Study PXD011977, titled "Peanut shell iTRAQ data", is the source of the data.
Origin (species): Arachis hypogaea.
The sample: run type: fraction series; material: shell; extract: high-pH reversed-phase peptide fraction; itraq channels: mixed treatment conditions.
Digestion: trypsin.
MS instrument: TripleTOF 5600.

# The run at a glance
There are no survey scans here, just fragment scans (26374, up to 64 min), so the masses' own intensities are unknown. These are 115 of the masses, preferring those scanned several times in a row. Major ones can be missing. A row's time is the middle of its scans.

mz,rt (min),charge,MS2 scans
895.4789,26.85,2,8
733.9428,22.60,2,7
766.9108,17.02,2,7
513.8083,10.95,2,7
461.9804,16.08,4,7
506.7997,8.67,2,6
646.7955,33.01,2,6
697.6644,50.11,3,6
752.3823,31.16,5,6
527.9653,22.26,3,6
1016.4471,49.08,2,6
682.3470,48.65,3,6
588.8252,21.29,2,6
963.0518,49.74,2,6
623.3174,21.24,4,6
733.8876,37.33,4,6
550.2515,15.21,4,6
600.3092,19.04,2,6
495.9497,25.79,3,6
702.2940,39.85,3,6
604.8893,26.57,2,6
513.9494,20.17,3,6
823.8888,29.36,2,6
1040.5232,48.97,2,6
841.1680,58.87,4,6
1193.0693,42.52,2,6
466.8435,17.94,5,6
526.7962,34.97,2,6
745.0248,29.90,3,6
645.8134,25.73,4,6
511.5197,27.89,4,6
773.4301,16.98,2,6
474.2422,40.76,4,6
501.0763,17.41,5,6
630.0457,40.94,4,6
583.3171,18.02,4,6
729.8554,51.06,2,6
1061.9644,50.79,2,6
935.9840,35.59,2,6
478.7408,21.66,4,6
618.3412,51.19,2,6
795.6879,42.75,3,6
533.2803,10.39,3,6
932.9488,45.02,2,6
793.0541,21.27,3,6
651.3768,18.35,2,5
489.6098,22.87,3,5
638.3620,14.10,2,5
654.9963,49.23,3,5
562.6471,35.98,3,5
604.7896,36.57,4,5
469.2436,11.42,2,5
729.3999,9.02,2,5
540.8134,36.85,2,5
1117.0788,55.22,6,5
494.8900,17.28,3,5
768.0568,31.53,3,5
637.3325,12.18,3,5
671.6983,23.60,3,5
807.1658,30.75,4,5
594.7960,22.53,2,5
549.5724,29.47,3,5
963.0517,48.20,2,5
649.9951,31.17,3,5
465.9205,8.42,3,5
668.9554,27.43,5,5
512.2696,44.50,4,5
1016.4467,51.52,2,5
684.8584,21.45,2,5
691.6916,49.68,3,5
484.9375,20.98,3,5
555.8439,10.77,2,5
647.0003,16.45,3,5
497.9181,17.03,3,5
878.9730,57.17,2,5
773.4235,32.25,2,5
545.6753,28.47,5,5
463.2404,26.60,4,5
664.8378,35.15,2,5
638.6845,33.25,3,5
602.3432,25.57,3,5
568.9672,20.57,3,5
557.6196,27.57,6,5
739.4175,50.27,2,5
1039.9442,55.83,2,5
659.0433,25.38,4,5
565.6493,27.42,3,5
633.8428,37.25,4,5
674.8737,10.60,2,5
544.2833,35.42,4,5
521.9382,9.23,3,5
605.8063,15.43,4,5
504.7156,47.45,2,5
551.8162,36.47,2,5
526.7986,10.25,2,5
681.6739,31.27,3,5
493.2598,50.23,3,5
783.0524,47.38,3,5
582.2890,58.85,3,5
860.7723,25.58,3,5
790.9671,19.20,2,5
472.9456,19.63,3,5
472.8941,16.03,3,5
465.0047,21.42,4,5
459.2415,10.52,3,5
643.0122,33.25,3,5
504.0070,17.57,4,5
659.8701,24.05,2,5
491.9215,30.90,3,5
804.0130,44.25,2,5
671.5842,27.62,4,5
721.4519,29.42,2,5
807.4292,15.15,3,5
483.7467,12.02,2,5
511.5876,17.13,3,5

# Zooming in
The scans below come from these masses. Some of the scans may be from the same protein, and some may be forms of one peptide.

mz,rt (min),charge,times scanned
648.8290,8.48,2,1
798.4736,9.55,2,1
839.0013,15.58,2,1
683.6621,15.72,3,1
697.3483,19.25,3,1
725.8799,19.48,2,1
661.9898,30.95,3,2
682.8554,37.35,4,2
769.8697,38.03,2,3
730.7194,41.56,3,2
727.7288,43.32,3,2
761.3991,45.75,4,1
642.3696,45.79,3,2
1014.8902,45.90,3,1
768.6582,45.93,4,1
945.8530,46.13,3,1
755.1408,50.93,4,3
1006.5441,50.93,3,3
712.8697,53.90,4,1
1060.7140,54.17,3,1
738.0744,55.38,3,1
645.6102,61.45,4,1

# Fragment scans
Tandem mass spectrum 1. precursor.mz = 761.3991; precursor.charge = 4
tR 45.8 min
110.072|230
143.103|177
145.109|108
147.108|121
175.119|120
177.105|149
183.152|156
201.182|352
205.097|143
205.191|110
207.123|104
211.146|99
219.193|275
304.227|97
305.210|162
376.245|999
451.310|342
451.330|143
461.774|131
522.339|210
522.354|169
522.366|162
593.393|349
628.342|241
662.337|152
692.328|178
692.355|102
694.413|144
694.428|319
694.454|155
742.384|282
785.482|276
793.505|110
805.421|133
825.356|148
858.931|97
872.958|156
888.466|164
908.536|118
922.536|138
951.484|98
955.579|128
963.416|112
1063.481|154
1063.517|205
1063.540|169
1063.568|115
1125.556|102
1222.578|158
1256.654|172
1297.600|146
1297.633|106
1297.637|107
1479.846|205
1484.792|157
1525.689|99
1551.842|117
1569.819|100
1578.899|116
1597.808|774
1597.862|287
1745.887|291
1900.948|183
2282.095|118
Marked peaks: 110.072 imm(H) | 305.210 whole tag | 376.245 b1 | 451.310 y1 | 461.774 b6^2+ | 522.354 y2 | 593.393 y3 | 628.342 b9^2+ | 694.428 y4 | 742.384 b11^2+ | 785.482 b5 | 793.505 y5 | 872.958 b13^2+ | 908.536 y6 | 922.536 b6 | 1125.556 b18^2+ | 1569.819 a12 | 1597.808 b12
ID: (itraq8)-APIQAHFGELDNFVGFSDVTAAK(itraq8) (confident, 99%)

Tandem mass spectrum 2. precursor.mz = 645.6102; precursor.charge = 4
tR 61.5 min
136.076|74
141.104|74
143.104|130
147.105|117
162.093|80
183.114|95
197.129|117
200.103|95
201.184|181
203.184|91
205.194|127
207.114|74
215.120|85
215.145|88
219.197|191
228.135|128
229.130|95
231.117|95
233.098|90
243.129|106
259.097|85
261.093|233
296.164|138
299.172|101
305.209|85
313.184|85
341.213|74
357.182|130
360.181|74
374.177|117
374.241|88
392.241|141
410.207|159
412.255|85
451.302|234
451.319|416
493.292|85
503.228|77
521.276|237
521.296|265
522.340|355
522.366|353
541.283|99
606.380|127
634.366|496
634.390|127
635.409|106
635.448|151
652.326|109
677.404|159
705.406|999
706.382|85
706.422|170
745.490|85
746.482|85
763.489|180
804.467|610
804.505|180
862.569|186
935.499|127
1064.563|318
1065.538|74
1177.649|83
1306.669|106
Marked peaks: 200.103 internal QA | 228.135 internal VQ | 231.117 internal VM | 299.172 internal VQA | 305.209 whole tag | 313.184 internal QAL | 392.241 b1 | 412.255 internal VQAL | 451.319 y1 | 493.292 a2 | 521.296 b2 | 606.380 a3 | 634.366 b3 | 635.448 y3 | 705.406 b4 | 746.482 y4-NH3 | 763.489 y4 | 804.467 b5 | 862.569 y5 | 935.499 b6 | 1064.563 b7 | 1177.649 b8 | 1306.669 b9
ID: (itraq8)-SELAVMELEVQALVQLAK(itraq8) (confident, 99%)

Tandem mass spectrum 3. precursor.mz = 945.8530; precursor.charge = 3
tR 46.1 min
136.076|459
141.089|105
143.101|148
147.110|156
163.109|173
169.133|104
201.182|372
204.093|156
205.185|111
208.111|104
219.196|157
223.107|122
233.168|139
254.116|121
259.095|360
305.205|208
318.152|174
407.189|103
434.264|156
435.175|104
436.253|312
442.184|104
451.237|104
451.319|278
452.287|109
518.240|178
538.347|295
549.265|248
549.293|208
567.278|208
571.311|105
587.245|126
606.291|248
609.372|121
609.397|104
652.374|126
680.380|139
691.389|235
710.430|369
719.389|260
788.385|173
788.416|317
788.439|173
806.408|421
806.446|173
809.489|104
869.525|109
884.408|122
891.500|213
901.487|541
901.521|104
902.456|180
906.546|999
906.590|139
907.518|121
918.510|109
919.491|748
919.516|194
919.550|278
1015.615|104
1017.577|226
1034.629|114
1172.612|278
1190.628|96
Marked peaks: 136.076 imm(Y) | 434.264 b1 | 451.319 y1 | 538.347 y2 | 549.293 b2 | 609.397 y3 | 710.430 y4 | 719.389 b4 | 788.416 b5-H2O | 806.408 b5 | 809.489 y5 | 901.487 b6-H2O | 906.546 y6 | 919.516 b6 | 1017.577 y7-NH3 | 1034.629 y7 | 1172.612 b9-H2O | 1190.628 b9
ID: (itraq8)-EDGISIPSSYTSFLQPVTASK(itraq8) (confident, 99%)

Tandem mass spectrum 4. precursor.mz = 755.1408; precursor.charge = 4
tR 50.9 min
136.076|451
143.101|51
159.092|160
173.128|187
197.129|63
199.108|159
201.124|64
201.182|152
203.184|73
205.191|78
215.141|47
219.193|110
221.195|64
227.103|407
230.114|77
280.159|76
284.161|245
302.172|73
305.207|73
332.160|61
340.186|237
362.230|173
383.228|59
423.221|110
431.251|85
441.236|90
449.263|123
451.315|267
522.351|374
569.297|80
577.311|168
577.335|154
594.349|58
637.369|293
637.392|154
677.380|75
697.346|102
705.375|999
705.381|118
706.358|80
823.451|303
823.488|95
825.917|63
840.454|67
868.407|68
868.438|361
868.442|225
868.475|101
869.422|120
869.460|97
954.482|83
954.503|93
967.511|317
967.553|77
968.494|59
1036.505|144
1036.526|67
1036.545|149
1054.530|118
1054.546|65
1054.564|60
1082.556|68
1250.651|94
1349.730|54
Marked peaks: 136.076 imm(Y) | 159.092 imm(W) | 284.161 internal SLT-H2O | 302.172 internal SLT | 340.186 internal PEL | 362.230 b1 | 431.251 b2-H2O | 449.263 b2 | 451.315 y1 | 522.351 y2 | 577.335 b3 | 637.392 y3 | 697.346 internal PELTQQ | 705.381 b4 | 823.451 y4 | 825.917 y11^2+ | 868.442 b5 | 954.503 y5 | 967.511 b6 | 1036.545 b7-H2O | 1054.546 b7 | 1082.556 y6 | 1250.651 b9-H2O | 1349.730 b10-H2O
ID: (itraq8)-GSQQYVSLTVPELTQQMWDAK(itraq8) (confident, 99%)

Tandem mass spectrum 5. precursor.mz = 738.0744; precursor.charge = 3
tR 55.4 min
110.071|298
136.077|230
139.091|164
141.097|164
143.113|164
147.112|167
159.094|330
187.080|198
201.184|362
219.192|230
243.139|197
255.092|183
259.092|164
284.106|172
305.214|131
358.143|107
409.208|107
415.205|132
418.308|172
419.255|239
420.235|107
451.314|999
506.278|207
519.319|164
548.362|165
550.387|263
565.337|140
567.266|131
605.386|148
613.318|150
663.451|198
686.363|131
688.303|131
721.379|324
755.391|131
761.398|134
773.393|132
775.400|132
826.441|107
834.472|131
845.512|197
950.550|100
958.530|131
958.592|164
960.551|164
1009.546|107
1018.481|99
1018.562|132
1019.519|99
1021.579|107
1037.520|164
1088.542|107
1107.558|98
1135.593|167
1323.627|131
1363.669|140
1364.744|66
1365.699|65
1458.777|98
Marked peaks: 159.094 imm(W) | 305.214 whole tag | 419.255 b1 | 451.314 y1 | 550.387 y2 | 721.379 b4 | 834.472 b5 | 1135.593 b8
ID: (itraq8)-NSTNIDSVIDWLVK(itraq8) (confident, 99%)

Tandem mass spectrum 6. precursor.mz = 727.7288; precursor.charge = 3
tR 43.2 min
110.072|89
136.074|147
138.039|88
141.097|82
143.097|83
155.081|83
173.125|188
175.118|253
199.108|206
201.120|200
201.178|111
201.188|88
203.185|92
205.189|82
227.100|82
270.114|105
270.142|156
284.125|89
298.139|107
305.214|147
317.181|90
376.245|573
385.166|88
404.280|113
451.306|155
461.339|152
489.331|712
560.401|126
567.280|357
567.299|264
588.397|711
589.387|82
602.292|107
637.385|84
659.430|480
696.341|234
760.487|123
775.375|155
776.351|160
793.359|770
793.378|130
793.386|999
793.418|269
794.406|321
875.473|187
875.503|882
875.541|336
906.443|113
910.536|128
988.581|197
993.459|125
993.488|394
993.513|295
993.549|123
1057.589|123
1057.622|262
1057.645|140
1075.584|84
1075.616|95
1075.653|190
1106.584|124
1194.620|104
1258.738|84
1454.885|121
Marked peaks: 136.074 imm(Y) | 173.125 internal LS-CO | 175.118 y1 | 201.120 internal LS | 227.100 internal PE | 376.245 b1 | 385.166 internal PEGT | 461.339 a2 | 489.331 b2 | 560.401 a3 | 567.280 y5 | 588.397 b3 | 659.430 b4 | 696.341 y6 | 760.487 b5 | 775.375 y7-H2O | 776.351 y7-NH3 | 793.386 y7 | 875.503 b6 | 906.443 y8 | 988.581 b7 | 993.488 y9 | 1057.622 b8-H2O | 1075.616 b8 | 1106.584 y10
ID: (itraq8)-ALVATDLSISIPEGTYAR (confident, 99%)

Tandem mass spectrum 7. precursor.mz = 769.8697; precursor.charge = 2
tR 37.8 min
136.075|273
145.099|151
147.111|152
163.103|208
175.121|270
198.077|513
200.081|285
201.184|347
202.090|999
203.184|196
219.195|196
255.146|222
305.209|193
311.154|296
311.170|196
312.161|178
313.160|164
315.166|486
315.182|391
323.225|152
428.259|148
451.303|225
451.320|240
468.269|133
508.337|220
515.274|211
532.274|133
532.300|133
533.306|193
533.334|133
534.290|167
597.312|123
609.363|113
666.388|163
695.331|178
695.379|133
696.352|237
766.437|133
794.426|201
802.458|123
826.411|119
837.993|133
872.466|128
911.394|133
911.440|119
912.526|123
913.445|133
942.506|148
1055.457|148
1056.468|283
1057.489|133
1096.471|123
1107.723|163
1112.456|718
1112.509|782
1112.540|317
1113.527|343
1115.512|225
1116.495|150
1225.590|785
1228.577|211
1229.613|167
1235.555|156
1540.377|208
Marked peaks: 175.121 y1 | 911.440 y6 | 1057.489 b9 | 1112.509 y8 | 1225.590 y9
ID: (ac)-PSSLNSSWRFC(cam)R (unlikely, 35%) or anything else (likely, 65%)

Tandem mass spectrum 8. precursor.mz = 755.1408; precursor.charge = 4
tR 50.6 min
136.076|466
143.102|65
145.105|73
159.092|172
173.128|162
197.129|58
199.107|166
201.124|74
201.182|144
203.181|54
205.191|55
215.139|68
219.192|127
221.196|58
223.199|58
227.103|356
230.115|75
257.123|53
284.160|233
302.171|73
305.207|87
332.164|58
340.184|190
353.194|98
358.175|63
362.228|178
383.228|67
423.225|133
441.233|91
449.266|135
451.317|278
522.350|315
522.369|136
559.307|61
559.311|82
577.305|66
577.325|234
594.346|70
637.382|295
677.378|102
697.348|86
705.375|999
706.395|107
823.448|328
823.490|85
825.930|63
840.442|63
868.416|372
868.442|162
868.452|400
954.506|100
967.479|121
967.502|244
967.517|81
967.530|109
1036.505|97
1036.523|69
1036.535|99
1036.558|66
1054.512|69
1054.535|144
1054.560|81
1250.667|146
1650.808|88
The same precursor as scan 4 and at about the same time. Shared peaks include scan 4's b6, b7, y1, y2, y3, y4, y5 and y11^2+.
Marked peaks: 136.076 imm(Y) | 159.092 imm(W) | 173.128 internal SL-CO | 197.129 internal VP | 199.107 internal PE-CO | 201.124 internal SL | 215.139 internal LT | 227.103 internal PE | 230.115 internal TQ | 257.123 internal QQ | 284.160 internal SLT-H2O | 302.171 internal SLT | 340.184 internal PEL | 362.228 b1 | 441.233 internal PELT | 449.266 b2 | 451.317 y1 | 522.350 y2 | 559.311 b3-H2O | 577.325 b3 | 637.382 y3 | 697.348 internal PELTQQ | 705.375 b4 | 823.448 y4 | 825.930 y11^2+ | 868.442 b5 | 954.506 y5 | 967.517 b6 | 1036.535 b7-H2O | 1054.535 b7 | 1250.667 b9-H2O
ID: (itraq8)-GSQQYVSLTVPELTQQMWDAK(itraq8) (confident, 99%)

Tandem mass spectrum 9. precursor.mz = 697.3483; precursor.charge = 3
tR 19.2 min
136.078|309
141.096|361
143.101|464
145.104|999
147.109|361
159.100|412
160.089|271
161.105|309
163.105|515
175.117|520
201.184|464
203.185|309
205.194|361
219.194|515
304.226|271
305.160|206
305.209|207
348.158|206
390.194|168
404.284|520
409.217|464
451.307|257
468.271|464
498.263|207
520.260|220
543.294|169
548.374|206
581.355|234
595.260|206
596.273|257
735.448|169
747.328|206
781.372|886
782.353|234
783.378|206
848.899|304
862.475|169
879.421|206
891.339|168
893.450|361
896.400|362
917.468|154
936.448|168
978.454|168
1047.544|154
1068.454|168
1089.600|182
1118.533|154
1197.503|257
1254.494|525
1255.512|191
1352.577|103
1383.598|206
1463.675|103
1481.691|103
Marked peaks: 175.117 y1 | 305.160 y2-NH3 | 404.284 b1 | 409.217 y3 | 520.260 y4-H2O | 781.372 y6 | 896.400 y7 | 1068.454 y9 | 1197.503 y10 | 1254.494 y11
ID: (itraq8)-VK(itraq8)GEGDDWGESFR (confident, 99%)

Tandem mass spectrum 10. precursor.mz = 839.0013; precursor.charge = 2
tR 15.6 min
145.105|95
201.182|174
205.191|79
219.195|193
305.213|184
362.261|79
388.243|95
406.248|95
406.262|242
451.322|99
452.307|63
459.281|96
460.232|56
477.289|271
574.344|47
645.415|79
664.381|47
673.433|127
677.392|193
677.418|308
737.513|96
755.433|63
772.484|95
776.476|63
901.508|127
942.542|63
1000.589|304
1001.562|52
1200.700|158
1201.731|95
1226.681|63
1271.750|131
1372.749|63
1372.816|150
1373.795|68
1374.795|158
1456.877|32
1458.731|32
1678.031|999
Marked peaks: 305.213 whole tag | 406.262 b1 | 451.322 y1 | 459.281 b2-H2O | 477.289 b2 | 574.344 b3 | 677.418 y3 | 772.484 b5 | 776.476 y4 | 901.508 b6 | 1000.589 b7 | 1200.700 y8 | 1226.681 b9 | 1271.750 y9
ID: (itraq8)-TAPVVEVPEK(itraq8) (confident, 99%)

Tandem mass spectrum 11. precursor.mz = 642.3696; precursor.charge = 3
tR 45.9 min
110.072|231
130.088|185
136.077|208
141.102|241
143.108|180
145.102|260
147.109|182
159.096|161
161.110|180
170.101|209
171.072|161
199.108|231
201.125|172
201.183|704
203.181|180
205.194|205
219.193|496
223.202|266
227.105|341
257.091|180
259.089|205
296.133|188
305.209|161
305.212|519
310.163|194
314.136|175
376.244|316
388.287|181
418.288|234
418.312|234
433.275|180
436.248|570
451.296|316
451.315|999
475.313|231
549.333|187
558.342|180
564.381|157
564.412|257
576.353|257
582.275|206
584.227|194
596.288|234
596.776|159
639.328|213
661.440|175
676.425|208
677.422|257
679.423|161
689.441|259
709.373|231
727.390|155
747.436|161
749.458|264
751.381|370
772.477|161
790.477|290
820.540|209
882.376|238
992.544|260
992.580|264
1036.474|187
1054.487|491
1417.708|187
Marked peaks: -
ID: unidentified

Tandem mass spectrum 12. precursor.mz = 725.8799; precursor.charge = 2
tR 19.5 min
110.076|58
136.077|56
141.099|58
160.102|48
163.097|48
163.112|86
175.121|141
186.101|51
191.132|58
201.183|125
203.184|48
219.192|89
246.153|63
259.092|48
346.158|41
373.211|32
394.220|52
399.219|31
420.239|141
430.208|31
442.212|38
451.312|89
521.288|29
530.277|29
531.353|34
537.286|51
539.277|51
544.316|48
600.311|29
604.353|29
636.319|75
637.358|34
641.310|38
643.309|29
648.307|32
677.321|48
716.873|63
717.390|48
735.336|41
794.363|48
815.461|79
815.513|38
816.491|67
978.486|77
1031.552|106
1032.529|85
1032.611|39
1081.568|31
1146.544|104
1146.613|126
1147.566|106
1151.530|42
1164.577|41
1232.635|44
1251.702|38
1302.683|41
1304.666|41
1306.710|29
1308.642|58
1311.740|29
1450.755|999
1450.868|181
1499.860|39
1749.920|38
Marked peaks: 175.121 y1 | 420.239 b1 | 521.288 b2 | 544.316 y5 | 636.319 b3 | 717.390 precursor-NH3^2+ | 815.461 y8 | 978.486 b7 | 1031.552 y10 | 1146.544 b9-NH3
ID: (itraq8)-DTDASIANALR (confident, 98%)

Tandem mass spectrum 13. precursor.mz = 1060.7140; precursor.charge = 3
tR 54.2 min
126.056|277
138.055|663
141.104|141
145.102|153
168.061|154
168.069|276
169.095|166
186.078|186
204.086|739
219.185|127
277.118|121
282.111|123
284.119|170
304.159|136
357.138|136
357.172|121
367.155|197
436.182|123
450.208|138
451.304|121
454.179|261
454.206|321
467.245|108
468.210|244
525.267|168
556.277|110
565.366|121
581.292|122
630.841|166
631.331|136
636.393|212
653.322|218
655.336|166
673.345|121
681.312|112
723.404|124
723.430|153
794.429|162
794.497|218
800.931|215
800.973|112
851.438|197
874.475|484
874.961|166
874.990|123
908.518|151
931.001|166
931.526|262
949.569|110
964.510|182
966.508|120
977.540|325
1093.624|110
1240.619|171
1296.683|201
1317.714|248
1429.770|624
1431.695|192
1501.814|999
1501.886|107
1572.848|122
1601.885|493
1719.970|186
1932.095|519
Marked peaks: -
ID: unassigned

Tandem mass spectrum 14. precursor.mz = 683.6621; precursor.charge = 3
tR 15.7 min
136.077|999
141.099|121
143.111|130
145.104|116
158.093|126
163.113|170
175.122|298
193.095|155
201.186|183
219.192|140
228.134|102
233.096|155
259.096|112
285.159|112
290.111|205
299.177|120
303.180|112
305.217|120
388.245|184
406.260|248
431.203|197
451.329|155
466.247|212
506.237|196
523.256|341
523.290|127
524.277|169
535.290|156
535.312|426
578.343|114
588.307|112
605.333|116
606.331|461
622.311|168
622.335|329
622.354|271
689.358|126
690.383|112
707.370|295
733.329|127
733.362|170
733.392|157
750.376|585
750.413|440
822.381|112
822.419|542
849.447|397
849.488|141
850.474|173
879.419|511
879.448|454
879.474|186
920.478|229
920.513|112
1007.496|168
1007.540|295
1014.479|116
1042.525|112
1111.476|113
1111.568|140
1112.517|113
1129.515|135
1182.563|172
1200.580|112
Marked peaks: 136.077 imm(Y) | 158.093 y1-NH3 | 175.122 y1 | 228.134 internal VQ | 285.159 internal QVG | 303.180 y2 | 305.217 whole tag | 406.260 b1 | 466.247 y3 | 506.237 y4-NH3 | 523.256 y4 | 535.312 b2 | 578.343 a3 | 606.331 b3 | 622.335 y5 | 733.362 y6-NH3 | 750.376 y6 | 822.381 y15^2+ | 822.419 b5 | 849.447 y7 | 879.448 b6 | 920.478 y8 | 1007.540 y9 | 1042.525 b7 | 1129.515 b8 | 1182.563 b9-H2O | 1200.580 b9
ID: (itraq8)-TEATDGYSAVQVGYQR (confident, 99%)

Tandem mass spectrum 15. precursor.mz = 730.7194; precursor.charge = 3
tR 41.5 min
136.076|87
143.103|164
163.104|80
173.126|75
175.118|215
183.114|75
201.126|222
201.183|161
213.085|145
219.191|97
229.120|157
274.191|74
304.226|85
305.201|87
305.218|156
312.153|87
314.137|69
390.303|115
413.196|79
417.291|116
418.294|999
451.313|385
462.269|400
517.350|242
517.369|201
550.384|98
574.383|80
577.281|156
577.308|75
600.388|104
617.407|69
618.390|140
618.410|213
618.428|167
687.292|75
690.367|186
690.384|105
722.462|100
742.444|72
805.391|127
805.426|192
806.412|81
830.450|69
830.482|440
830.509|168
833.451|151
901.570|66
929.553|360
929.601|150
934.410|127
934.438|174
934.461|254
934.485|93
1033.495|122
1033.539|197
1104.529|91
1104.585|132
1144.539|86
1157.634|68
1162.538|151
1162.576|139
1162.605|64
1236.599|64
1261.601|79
Marked peaks: 175.118 y1 | 274.191 y2 | 312.153 internal PDV | 390.303 a1 | 418.294 b1 | 462.269 y4 | 517.369 b2 | 577.281 y5 | 600.388 b3-H2O | 618.410 b3 | 690.384 y6 | 805.391 y7 | 830.482 b5 | 929.553 b6 | 934.438 y8 | 1033.495 y9 | 1144.539 y10-H2O | 1162.576 y10 | 1261.601 y11
ID: (itraq8)-IVTPDVVEVEDLDSTVR (confident, 99%)

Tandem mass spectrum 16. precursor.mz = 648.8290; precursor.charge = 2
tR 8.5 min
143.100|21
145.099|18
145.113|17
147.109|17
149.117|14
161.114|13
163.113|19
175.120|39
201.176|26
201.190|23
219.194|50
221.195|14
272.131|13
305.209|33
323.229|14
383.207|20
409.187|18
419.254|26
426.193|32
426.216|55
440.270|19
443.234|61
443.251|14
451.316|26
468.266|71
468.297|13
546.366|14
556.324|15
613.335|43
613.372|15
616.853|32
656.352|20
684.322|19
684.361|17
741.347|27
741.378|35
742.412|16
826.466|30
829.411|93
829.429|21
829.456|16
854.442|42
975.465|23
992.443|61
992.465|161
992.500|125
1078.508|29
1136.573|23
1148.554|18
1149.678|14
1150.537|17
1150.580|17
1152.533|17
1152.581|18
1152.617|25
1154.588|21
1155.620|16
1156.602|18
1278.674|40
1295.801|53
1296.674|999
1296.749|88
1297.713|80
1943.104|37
Marked peaks: 175.120 y1 | 272.131 y2-NH3 | 426.216 y4-NH3 | 443.234 y4 | 556.324 y5 | 613.335 y6 | 656.352 a3 | 684.361 b3 | 741.378 b4 | 826.466 a5 | 829.411 y8 | 854.442 b5
ID: (itraq8)-YSEGLPGNR (probable, 90%)

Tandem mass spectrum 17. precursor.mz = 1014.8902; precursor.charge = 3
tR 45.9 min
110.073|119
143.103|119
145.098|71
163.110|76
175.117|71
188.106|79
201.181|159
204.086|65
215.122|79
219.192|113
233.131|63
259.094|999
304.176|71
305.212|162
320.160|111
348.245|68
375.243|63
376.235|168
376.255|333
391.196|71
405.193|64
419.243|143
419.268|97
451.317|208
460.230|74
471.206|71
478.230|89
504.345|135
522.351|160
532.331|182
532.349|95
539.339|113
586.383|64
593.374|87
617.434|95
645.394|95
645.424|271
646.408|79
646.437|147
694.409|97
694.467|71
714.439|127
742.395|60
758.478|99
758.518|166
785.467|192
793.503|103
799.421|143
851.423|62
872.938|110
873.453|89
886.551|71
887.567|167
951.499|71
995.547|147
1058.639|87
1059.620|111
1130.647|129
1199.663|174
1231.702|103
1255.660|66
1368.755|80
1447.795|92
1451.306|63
The same neutral mass as scan 1, at another charge and at about the same time. Shared peaks include that scan's b5, b11^2+, b13^2+, y1, y2 and y5.
Marked peaks: 110.073 imm(H) | 305.212 whole tag | 376.255 b1 | 391.196 internal VGFS | 451.317 y1 | 504.345 y2-H2O | 522.351 y2 | 586.383 b3 | 714.439 b4 | 742.395 b11^2+ | 785.467 b5 | 793.503 y5 | 799.421 b12^2+ | 872.938 b13^2+ | 995.547 y7 | 1199.663 y9 | 1255.660 b9 | 1368.755 b10
ID: (itraq8)-APIQAHFGELDNFVGFSDVTAAK(itraq8) (confident, 99%)

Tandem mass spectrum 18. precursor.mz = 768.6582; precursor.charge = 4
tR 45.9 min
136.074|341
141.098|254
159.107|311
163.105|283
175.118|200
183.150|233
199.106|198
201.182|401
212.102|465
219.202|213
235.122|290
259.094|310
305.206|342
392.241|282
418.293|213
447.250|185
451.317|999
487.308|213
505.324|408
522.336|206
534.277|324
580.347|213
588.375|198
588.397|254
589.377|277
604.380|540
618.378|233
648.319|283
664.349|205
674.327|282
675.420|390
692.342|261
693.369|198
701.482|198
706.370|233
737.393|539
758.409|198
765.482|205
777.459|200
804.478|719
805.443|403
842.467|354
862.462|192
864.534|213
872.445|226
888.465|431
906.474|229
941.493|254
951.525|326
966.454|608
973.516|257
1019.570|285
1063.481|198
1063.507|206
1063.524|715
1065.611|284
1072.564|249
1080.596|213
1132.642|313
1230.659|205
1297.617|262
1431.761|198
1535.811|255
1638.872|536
Marked peaks: 136.074 imm(Y) | 392.241 b1 | 451.317 y1 | 505.324 b2 | 588.375 y2 | 804.478 b5 | 864.534 y4 | 973.516 y14-NH3^2+ | 1080.596 y6 | 1638.872 y11
ID: (itraq8)-SIVAEFGTPNISTEQLSEYIHK(itraq8) (probable, 90%)

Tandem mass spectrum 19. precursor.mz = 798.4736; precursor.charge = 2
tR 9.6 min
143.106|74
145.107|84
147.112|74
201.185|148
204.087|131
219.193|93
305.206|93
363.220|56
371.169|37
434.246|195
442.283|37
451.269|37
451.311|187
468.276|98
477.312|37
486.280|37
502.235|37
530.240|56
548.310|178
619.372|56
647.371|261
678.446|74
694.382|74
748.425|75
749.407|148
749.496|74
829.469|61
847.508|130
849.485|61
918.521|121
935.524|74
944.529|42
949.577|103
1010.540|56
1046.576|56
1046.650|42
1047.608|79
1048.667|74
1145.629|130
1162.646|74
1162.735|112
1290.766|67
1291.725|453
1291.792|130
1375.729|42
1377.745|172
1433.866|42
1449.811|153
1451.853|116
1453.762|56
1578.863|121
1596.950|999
Marked peaks: 451.311 y1 | 619.372 a3 | 647.371 b3 | 678.446 y3 | 748.425 b4 | 749.496 y4 | 829.469 b5-H2O | 918.521 b6 | 1046.576 b7 | 1048.667 y7 | 1145.629 b8
ID: (itraq8)-ENVTVAQVK(itraq8) (confident, 99%)

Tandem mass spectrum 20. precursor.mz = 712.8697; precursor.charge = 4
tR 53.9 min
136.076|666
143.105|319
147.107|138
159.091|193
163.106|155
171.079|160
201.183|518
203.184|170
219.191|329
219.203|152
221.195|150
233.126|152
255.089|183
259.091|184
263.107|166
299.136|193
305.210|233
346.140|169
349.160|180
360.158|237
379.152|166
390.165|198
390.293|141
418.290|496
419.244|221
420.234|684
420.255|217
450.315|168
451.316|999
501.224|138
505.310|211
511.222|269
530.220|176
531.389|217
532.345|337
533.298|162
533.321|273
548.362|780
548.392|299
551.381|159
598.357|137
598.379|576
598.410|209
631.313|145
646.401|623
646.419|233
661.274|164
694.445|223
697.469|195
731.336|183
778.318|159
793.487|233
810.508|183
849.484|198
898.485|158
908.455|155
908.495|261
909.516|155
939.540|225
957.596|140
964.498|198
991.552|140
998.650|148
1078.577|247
Marked peaks: 305.210 whole tag | 420.234 b1 | 451.316 y1 | 533.321 b2 | 598.379 y2 | 646.401 b3 | 793.487 b4 | 908.495 b5 | 957.596 y5 | 991.552 b6-H2O | 1078.577 b7-H2O
ID: (itraq8)-DILFDTSPDPSNPSTFIVFK(itraq8) (probable, 90%)

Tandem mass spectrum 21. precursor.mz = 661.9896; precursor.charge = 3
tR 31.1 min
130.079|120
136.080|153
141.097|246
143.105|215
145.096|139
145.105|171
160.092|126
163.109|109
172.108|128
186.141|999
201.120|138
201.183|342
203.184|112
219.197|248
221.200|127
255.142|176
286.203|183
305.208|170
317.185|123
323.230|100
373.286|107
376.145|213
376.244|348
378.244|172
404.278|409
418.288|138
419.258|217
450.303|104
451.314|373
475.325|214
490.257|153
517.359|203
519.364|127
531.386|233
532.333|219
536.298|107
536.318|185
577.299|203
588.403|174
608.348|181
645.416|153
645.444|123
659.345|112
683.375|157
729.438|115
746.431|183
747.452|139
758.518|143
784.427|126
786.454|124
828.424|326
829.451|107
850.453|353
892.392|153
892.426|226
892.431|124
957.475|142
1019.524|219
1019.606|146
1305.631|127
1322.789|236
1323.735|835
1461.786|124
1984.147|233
Marked peaks: 305.208 whole tag | 376.244 b1 | 475.325 b2 | 490.257 y4 | 588.403 b3 | 850.453 b5 | 892.426 y8
ID: (itraq8)-AVLM(ox)DLEPGTM(ox)DSIR (possible, 60%) or (itraq8)-AVLM(ox)DLEPGTM(ox)DSLR (unlikely, 30%)

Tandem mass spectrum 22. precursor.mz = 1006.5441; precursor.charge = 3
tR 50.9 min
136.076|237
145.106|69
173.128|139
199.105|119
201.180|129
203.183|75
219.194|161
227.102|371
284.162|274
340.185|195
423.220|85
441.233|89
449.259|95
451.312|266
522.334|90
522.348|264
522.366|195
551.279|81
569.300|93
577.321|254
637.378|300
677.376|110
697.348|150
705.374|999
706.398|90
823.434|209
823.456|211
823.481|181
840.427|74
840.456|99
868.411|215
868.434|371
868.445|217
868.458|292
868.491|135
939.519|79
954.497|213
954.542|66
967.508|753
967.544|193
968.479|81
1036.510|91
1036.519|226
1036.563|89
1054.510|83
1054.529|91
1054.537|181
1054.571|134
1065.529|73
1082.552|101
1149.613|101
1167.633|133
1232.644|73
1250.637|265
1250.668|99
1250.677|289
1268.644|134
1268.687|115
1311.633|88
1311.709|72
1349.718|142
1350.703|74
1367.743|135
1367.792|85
The same neutral mass as scan 4, in a different charge state and at about the same time. Shared peaks include scan 4's b6, b7, y1, y2, y3, y4, y5 and y6.
Marked peaks: 136.076 imm(Y) | 199.105 internal PE-CO | 227.102 internal PE | 340.185 internal PEL | 441.233 internal PELT | 449.259 b2 | 451.312 y1 | 522.348 y2 | 577.321 b3 | 637.378 y3 | 697.348 internal PELTQQ | 705.374 b4 | 823.456 y4 | 868.445 b5 | 939.519 a6 | 954.497 y5 | 967.508 b6 | 1036.519 b7-H2O | 1054.537 b7 | 1065.529 y6-NH3 | 1082.552 y6 | 1149.613 b8-H2O | 1167.633 b8 | 1250.668 b9-H2O | 1268.687 b9 | 1311.633 y8 | 1349.718 b10-H2O | 1350.703 b10-NH3 | 1367.743 b10
ID: (itraq8)-GSQQYVSLTVPELTQQMWDAK(itraq8) (confident, 99%)

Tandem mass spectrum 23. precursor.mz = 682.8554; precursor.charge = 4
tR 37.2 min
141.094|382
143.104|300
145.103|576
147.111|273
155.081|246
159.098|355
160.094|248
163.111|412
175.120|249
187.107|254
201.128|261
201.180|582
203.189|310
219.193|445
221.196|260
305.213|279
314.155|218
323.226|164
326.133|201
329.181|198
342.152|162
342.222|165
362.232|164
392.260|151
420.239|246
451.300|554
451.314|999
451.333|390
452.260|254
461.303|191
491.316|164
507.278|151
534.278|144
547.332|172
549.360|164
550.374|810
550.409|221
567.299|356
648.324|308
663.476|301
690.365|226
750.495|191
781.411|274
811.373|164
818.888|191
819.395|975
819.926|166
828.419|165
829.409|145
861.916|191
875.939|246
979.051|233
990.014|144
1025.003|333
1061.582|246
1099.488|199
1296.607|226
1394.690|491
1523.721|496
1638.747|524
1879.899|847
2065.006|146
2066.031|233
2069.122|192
Marked peaks: 305.213 whole tag | 451.314 y1 | 567.299 b2 | 648.324 b8^2+ | 663.476 y3 | 750.495 y4 | 781.411 b4 | 819.395 b11^2+ | 875.939 b12^2+ | 1025.003 b15-NH3^2+ | 1394.690 b9 | 1523.721 b10 | 1879.899 b13 | 2066.031 b15
ID: (itraq8)-FDVDERDNVENIEVSIVK(itraq8) (confident, 99%)

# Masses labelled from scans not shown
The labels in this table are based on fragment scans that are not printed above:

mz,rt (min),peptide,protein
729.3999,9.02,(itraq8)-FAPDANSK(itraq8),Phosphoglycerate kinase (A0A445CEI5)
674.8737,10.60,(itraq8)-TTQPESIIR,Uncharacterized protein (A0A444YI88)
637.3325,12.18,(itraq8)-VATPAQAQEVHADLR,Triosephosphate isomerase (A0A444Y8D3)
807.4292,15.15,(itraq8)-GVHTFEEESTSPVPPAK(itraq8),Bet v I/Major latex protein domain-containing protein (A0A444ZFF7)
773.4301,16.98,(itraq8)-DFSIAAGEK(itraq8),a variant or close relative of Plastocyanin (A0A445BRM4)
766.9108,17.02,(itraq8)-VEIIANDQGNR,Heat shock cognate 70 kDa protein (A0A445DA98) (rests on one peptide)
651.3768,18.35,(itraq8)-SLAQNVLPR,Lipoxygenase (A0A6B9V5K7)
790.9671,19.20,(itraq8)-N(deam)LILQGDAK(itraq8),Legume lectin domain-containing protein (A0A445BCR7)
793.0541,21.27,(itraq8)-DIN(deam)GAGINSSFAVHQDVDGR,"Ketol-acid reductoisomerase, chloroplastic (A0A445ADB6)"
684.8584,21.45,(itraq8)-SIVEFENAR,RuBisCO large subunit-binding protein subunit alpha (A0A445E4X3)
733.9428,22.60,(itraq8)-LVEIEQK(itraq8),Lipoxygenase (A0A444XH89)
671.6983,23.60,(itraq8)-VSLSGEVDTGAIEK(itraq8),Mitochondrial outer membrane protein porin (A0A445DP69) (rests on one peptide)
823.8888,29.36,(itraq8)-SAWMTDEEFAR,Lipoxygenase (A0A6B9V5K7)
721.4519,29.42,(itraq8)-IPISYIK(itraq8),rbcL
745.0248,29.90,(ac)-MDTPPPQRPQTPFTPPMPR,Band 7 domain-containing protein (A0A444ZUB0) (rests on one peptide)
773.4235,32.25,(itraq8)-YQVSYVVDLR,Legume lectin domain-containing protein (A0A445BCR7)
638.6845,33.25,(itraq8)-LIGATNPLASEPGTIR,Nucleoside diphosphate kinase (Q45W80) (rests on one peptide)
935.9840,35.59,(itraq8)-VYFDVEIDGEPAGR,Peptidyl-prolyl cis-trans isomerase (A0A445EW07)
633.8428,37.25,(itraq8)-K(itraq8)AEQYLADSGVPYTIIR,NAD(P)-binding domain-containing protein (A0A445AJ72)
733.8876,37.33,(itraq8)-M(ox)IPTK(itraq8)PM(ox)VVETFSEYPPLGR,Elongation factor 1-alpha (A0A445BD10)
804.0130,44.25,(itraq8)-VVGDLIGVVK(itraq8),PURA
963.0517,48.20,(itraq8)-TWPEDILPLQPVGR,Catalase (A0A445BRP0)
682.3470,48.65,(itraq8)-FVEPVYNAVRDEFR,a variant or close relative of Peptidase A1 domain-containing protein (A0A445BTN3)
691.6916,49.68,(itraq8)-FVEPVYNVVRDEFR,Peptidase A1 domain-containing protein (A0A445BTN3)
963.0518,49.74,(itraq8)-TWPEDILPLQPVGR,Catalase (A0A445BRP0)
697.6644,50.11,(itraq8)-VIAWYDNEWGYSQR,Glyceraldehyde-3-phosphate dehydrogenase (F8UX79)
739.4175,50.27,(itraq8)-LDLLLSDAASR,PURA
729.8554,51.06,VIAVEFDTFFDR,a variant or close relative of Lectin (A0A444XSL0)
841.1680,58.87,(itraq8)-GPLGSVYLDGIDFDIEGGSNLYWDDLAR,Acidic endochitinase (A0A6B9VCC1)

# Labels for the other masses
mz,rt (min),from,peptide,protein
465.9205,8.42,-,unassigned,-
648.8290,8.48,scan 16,(itraq8)-YSEGLPGNR,Serine hydroxymethyltransferase (A0A444ZRW6)
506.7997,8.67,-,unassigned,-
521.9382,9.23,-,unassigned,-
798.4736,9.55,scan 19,(itraq8)-ENVTVAQVK(itraq8),Coatomer subunit delta (A0A445BEC7)
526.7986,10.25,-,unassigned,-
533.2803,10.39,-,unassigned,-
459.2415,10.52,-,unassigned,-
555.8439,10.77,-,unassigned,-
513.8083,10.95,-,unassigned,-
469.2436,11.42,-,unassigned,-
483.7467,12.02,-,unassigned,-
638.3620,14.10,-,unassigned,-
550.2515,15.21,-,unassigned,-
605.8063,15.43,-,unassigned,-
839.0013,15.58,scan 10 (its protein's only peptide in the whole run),(itraq8)-TAPVVEVPEK(itraq8),Selenoprotein H (A0A445CVW9) (rests on one peptide)
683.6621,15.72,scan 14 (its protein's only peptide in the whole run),(itraq8)-TEATDGYSAVQVGYQR,Large ribosomal subunit protein uL3c (A0A445DX93) (rests on one peptide)
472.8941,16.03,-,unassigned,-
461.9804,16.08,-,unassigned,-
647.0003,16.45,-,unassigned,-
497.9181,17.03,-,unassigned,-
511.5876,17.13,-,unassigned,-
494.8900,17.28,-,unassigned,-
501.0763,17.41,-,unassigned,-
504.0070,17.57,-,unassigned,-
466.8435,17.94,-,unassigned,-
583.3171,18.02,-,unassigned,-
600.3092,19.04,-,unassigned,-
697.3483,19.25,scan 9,(itraq8)-VK(itraq8)GEGDDWGESFR,"Probable glucan 1,3-alpha-glucosidase (A0A445C184)"
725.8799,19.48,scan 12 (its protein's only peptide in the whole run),(itraq8)-DTDASIANALR,DNA-directed RNA polymerase RpoA/D/Rpb3-type domain-containing protein (A0A444ZJ00) (rests on one peptide)
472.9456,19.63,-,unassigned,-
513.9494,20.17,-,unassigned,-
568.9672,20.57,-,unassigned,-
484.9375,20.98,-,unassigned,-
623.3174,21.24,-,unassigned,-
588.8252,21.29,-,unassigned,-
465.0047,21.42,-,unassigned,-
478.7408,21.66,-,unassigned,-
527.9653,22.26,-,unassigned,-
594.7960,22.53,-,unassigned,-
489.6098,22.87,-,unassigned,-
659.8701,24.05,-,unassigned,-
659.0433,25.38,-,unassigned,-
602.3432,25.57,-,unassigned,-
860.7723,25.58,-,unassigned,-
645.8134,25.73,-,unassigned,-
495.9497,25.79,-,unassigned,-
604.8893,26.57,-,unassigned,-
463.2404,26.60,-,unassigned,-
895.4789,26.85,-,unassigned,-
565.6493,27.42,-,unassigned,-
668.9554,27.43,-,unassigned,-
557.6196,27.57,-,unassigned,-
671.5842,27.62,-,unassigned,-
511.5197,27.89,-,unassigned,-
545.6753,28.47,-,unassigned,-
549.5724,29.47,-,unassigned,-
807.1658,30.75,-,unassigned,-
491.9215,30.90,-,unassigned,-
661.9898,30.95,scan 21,(itraq8)-AVLM(ox)DLEPGTM(ox)DSIR (I or L uncertain),Tubulin beta chain (A0A444YG88)
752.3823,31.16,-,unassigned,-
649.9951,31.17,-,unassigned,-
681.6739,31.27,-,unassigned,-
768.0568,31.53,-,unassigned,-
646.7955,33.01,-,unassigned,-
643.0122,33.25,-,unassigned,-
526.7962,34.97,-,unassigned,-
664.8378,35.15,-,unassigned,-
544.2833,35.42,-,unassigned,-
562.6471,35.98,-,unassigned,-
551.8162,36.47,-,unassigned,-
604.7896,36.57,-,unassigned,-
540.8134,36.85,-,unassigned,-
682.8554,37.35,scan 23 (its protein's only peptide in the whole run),(itraq8)-FDVDERDNVENIEVSIVK(itraq8),SAP domain-containing protein (A0A445B8P8) (rests on one peptide)
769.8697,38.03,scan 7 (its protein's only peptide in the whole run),(ac)-PSSLNSSWRFC(cam)R (only a guess),"Bulb-type lectin domain-containing protein (A0A445E006), if the peptide is right (rests on one peptide)"
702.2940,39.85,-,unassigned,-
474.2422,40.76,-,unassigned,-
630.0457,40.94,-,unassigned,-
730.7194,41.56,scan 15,(itraq8)-IVTPDVVEVEDLDSTVR,Deoxyuridine 5'-triphosphate nucleotidohydrolase (A0A445C6R4)
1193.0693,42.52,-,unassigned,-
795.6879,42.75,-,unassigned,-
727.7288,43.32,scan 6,(itraq8)-ALVATDLSISIPEGTYAR,Deoxyuridine 5'-triphosphate nucleotidohydrolase (A0A445C6R4)
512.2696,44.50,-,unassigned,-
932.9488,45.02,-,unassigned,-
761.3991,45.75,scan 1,(itraq8)-APIQAHFGELDNFVGFSDVTAAK(itraq8),Dienelactone hydrolase domain-containing protein (A0A445A5Z7)
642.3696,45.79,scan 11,unassigned,-
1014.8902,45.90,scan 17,(itraq8)-APIQAHFGELDNFVGFSDVTAAK(itraq8),Dienelactone hydrolase domain-containing protein (A0A445A5Z7)
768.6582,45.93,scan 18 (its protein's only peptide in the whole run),(itraq8)-SIVAEFGTPNISTEQLSEYIHK(itraq8),Citrate synthase (A0A444Y174) (rests on one peptide)
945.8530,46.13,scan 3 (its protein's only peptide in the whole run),(itraq8)-EDGISIPSSYTSFLQPVTASK(itraq8),Protein arginine N-methyltransferase (A0A444XYC2) (rests on one peptide)
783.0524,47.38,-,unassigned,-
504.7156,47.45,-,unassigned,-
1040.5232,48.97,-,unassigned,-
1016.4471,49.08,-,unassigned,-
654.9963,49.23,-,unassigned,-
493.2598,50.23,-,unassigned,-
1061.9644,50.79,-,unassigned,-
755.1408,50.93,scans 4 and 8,(itraq8)-GSQQYVSLTVPELTQQMWDAK(itraq8),Tubulin beta chain (A0A444YG88)
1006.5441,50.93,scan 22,(itraq8)-GSQQYVSLTVPELTQQMWDAK(itraq8),Tubulin beta chain (A0A444YG88)
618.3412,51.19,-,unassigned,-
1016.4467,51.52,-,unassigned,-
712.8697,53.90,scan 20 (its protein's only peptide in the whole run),(itraq8)-DILFDTSPDPSNPSTFIVFK(itraq8),alpha-glucosidase (A0A444WNW7) (rests on one peptide)
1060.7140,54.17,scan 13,unassigned,-
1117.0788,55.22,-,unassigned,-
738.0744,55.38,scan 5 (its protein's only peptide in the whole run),(itraq8)-NSTNIDSVIDWLVK(itraq8),ADP-ribosylation factor-like protein 8A (A0A444ZAM2) (rests on one peptide)
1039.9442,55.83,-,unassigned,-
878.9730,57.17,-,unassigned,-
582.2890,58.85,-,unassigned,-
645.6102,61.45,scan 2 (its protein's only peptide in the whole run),(itraq8)-SELAVMELEVQALVQLAK(itraq8),AMP-activated protein kinase glycogen-binding domain-containing protein (A0A444ZWF1) (rests on one peptide)

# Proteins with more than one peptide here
- Scans 4, 8, 21 and 22: 2 peptides of Tubulin beta chain (Ahy_B06g079820, A0A444YG88). These scans cover residues 71-85 and 285-305 of its 457 residues.
- Scans 6 and 15: 2 peptides of Deoxyuridine 5'-triphosphate nucleotidohydrolase (Ahy_A07g032370, A0A445C6R4). These scans cover residues 128-145 and 201-217 of its 227 residues.